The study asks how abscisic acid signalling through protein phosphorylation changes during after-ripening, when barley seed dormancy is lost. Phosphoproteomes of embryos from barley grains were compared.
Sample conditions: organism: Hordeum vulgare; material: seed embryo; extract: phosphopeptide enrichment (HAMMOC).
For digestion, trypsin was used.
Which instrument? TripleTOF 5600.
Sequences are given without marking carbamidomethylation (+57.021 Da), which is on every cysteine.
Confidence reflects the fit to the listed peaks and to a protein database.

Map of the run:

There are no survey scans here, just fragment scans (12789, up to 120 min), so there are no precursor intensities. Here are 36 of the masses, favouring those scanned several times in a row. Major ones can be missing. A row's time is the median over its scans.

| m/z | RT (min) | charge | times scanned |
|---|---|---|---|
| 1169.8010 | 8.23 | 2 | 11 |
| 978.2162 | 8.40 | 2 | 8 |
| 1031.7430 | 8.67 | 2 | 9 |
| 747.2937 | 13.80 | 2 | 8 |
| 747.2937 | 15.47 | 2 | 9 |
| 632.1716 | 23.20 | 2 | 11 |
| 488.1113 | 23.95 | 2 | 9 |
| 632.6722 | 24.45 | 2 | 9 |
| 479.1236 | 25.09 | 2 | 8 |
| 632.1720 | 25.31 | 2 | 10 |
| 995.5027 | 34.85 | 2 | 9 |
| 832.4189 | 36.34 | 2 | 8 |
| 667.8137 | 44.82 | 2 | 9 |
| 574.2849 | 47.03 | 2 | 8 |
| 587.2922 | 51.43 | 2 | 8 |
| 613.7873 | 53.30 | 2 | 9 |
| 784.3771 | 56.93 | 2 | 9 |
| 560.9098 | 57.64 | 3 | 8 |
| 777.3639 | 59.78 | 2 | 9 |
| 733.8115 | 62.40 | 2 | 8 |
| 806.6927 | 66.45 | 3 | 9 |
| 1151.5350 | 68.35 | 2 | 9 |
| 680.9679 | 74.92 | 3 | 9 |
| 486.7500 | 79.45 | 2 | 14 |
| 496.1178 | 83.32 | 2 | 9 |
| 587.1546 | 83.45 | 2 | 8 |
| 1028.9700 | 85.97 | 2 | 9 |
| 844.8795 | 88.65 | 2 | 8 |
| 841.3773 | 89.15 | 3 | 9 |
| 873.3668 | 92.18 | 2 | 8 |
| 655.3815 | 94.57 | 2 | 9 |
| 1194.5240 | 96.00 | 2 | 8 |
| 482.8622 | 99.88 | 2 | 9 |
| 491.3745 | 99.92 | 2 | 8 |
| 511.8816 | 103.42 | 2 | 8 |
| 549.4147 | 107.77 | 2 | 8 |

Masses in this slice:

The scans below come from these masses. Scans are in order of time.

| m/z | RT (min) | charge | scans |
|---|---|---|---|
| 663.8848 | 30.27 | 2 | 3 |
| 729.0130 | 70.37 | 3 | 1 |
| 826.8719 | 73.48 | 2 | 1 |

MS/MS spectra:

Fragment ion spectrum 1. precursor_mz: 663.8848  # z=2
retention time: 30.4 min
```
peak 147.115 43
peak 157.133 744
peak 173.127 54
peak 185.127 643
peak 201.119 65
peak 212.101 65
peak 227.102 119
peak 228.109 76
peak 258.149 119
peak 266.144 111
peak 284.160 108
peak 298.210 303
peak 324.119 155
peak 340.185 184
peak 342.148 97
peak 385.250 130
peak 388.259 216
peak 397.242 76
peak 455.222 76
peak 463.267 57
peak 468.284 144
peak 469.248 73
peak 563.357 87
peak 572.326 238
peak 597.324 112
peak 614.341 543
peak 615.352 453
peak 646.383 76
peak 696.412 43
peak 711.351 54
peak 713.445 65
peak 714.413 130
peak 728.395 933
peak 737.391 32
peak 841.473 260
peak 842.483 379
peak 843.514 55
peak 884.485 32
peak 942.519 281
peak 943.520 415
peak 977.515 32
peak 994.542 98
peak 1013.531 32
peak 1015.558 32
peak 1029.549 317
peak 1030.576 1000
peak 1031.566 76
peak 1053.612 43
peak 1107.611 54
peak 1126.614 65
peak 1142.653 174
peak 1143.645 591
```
Candidate: AILSTINPELQK - 0.99
Peak labels: y1 at 147.115 | a2 at 157.133 | b2 at 185.127 | NP internal at 212.101 | PE internal at 227.102 | y2-NH3 at 258.149 | b3 at 298.210 | PEL internal at 340.185 | b4 at 385.250 | y3 at 388.259 | b5-H2O at 468.284 | y5-NH3 at 597.324 | y5 at 614.341 | y6-NH3 at 711.351 | y6 at 728.395 | y7 at 841.473 | y8 at 942.519 | y9 at 1029.549 | y10 at 1142.653

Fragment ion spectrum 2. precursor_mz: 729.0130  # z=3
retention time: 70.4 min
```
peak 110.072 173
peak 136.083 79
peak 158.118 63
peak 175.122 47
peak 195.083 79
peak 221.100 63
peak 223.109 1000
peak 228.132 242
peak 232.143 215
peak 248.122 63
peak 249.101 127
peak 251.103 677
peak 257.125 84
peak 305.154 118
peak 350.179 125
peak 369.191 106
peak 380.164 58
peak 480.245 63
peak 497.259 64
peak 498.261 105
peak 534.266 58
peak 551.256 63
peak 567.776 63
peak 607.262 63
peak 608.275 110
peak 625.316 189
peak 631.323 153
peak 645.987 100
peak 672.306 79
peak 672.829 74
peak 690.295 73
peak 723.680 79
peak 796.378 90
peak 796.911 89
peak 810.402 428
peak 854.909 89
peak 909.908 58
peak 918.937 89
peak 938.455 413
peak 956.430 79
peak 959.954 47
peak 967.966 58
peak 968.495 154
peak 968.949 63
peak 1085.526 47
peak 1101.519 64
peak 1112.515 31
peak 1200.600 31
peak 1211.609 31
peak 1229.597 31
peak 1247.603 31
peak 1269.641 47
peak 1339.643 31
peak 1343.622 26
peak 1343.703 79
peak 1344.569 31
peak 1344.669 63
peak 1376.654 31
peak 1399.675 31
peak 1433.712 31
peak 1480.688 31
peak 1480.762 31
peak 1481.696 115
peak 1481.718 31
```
Candidate: SYVQVQHGGQYGAGQQQHGR - 0.99
Peak labels: imm H at 110.072 | y1 at 175.122 | a2 at 223.109 | VQ internal at 228.132 | y2 at 232.143 | b2 at 251.103 | QQ internal at 257.125 | y4 at 497.259 | y10++ at 551.256 | y5 at 625.316 | y13++ at 672.306 | y7 at 810.402 | y17-NH3++ at 909.908 | y9 at 938.455 | y18++ at 967.966 | b18-NH3++ at 968.949 | y10 at 1101.519 | y11 at 1229.597 | b11 at 1247.603 | y13 at 1343.622 | y14 at 1480.688

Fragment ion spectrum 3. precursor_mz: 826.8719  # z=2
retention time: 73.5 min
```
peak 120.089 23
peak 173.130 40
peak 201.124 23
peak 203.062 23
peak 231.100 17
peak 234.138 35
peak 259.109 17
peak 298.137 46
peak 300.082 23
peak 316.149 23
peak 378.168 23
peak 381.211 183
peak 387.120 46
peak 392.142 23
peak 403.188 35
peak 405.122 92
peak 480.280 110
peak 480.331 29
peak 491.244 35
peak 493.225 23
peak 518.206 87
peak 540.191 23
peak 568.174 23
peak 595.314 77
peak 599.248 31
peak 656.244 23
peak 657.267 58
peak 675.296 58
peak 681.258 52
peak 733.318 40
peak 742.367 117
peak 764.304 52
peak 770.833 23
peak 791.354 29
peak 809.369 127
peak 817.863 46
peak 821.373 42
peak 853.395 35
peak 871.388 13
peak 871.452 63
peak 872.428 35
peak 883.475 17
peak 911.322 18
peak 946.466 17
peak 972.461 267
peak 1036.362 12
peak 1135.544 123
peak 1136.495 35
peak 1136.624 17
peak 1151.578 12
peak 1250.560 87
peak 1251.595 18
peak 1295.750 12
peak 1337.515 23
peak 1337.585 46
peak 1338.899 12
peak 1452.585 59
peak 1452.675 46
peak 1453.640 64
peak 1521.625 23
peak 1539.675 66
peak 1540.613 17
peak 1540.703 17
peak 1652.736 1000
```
Candidate: ISDSDYTEFDVFSK - 0.99
Peak labels: a2 at 173.130 | b2 at 201.124 | b3-H2O at 298.137 | b3 at 316.149 | TEF internal at 378.168 | y3 at 381.211 | EFD internal at 392.142 | b4 at 403.188 | SDSD internal at 405.122 | y4 at 480.280 | b5 at 518.206 | y5 at 595.314 | y6 at 742.367 | b7-H2O at 764.304 | p-H2O++ at 817.863 | y7-H2O at 853.395 | y8 at 972.461 | y9 at 1135.544 | y10 at 1250.560 | y11 at 1337.585 | y13-H2O at 1521.625 | y13 at 1539.675 | p at 1652.736

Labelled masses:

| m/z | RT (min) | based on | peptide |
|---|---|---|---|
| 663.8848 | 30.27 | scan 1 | AILSTINPELQK |
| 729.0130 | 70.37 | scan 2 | SYVQVQHGGQYGAGQQQHGR |
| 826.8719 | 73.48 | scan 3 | ISDSDYTEFDVFSK |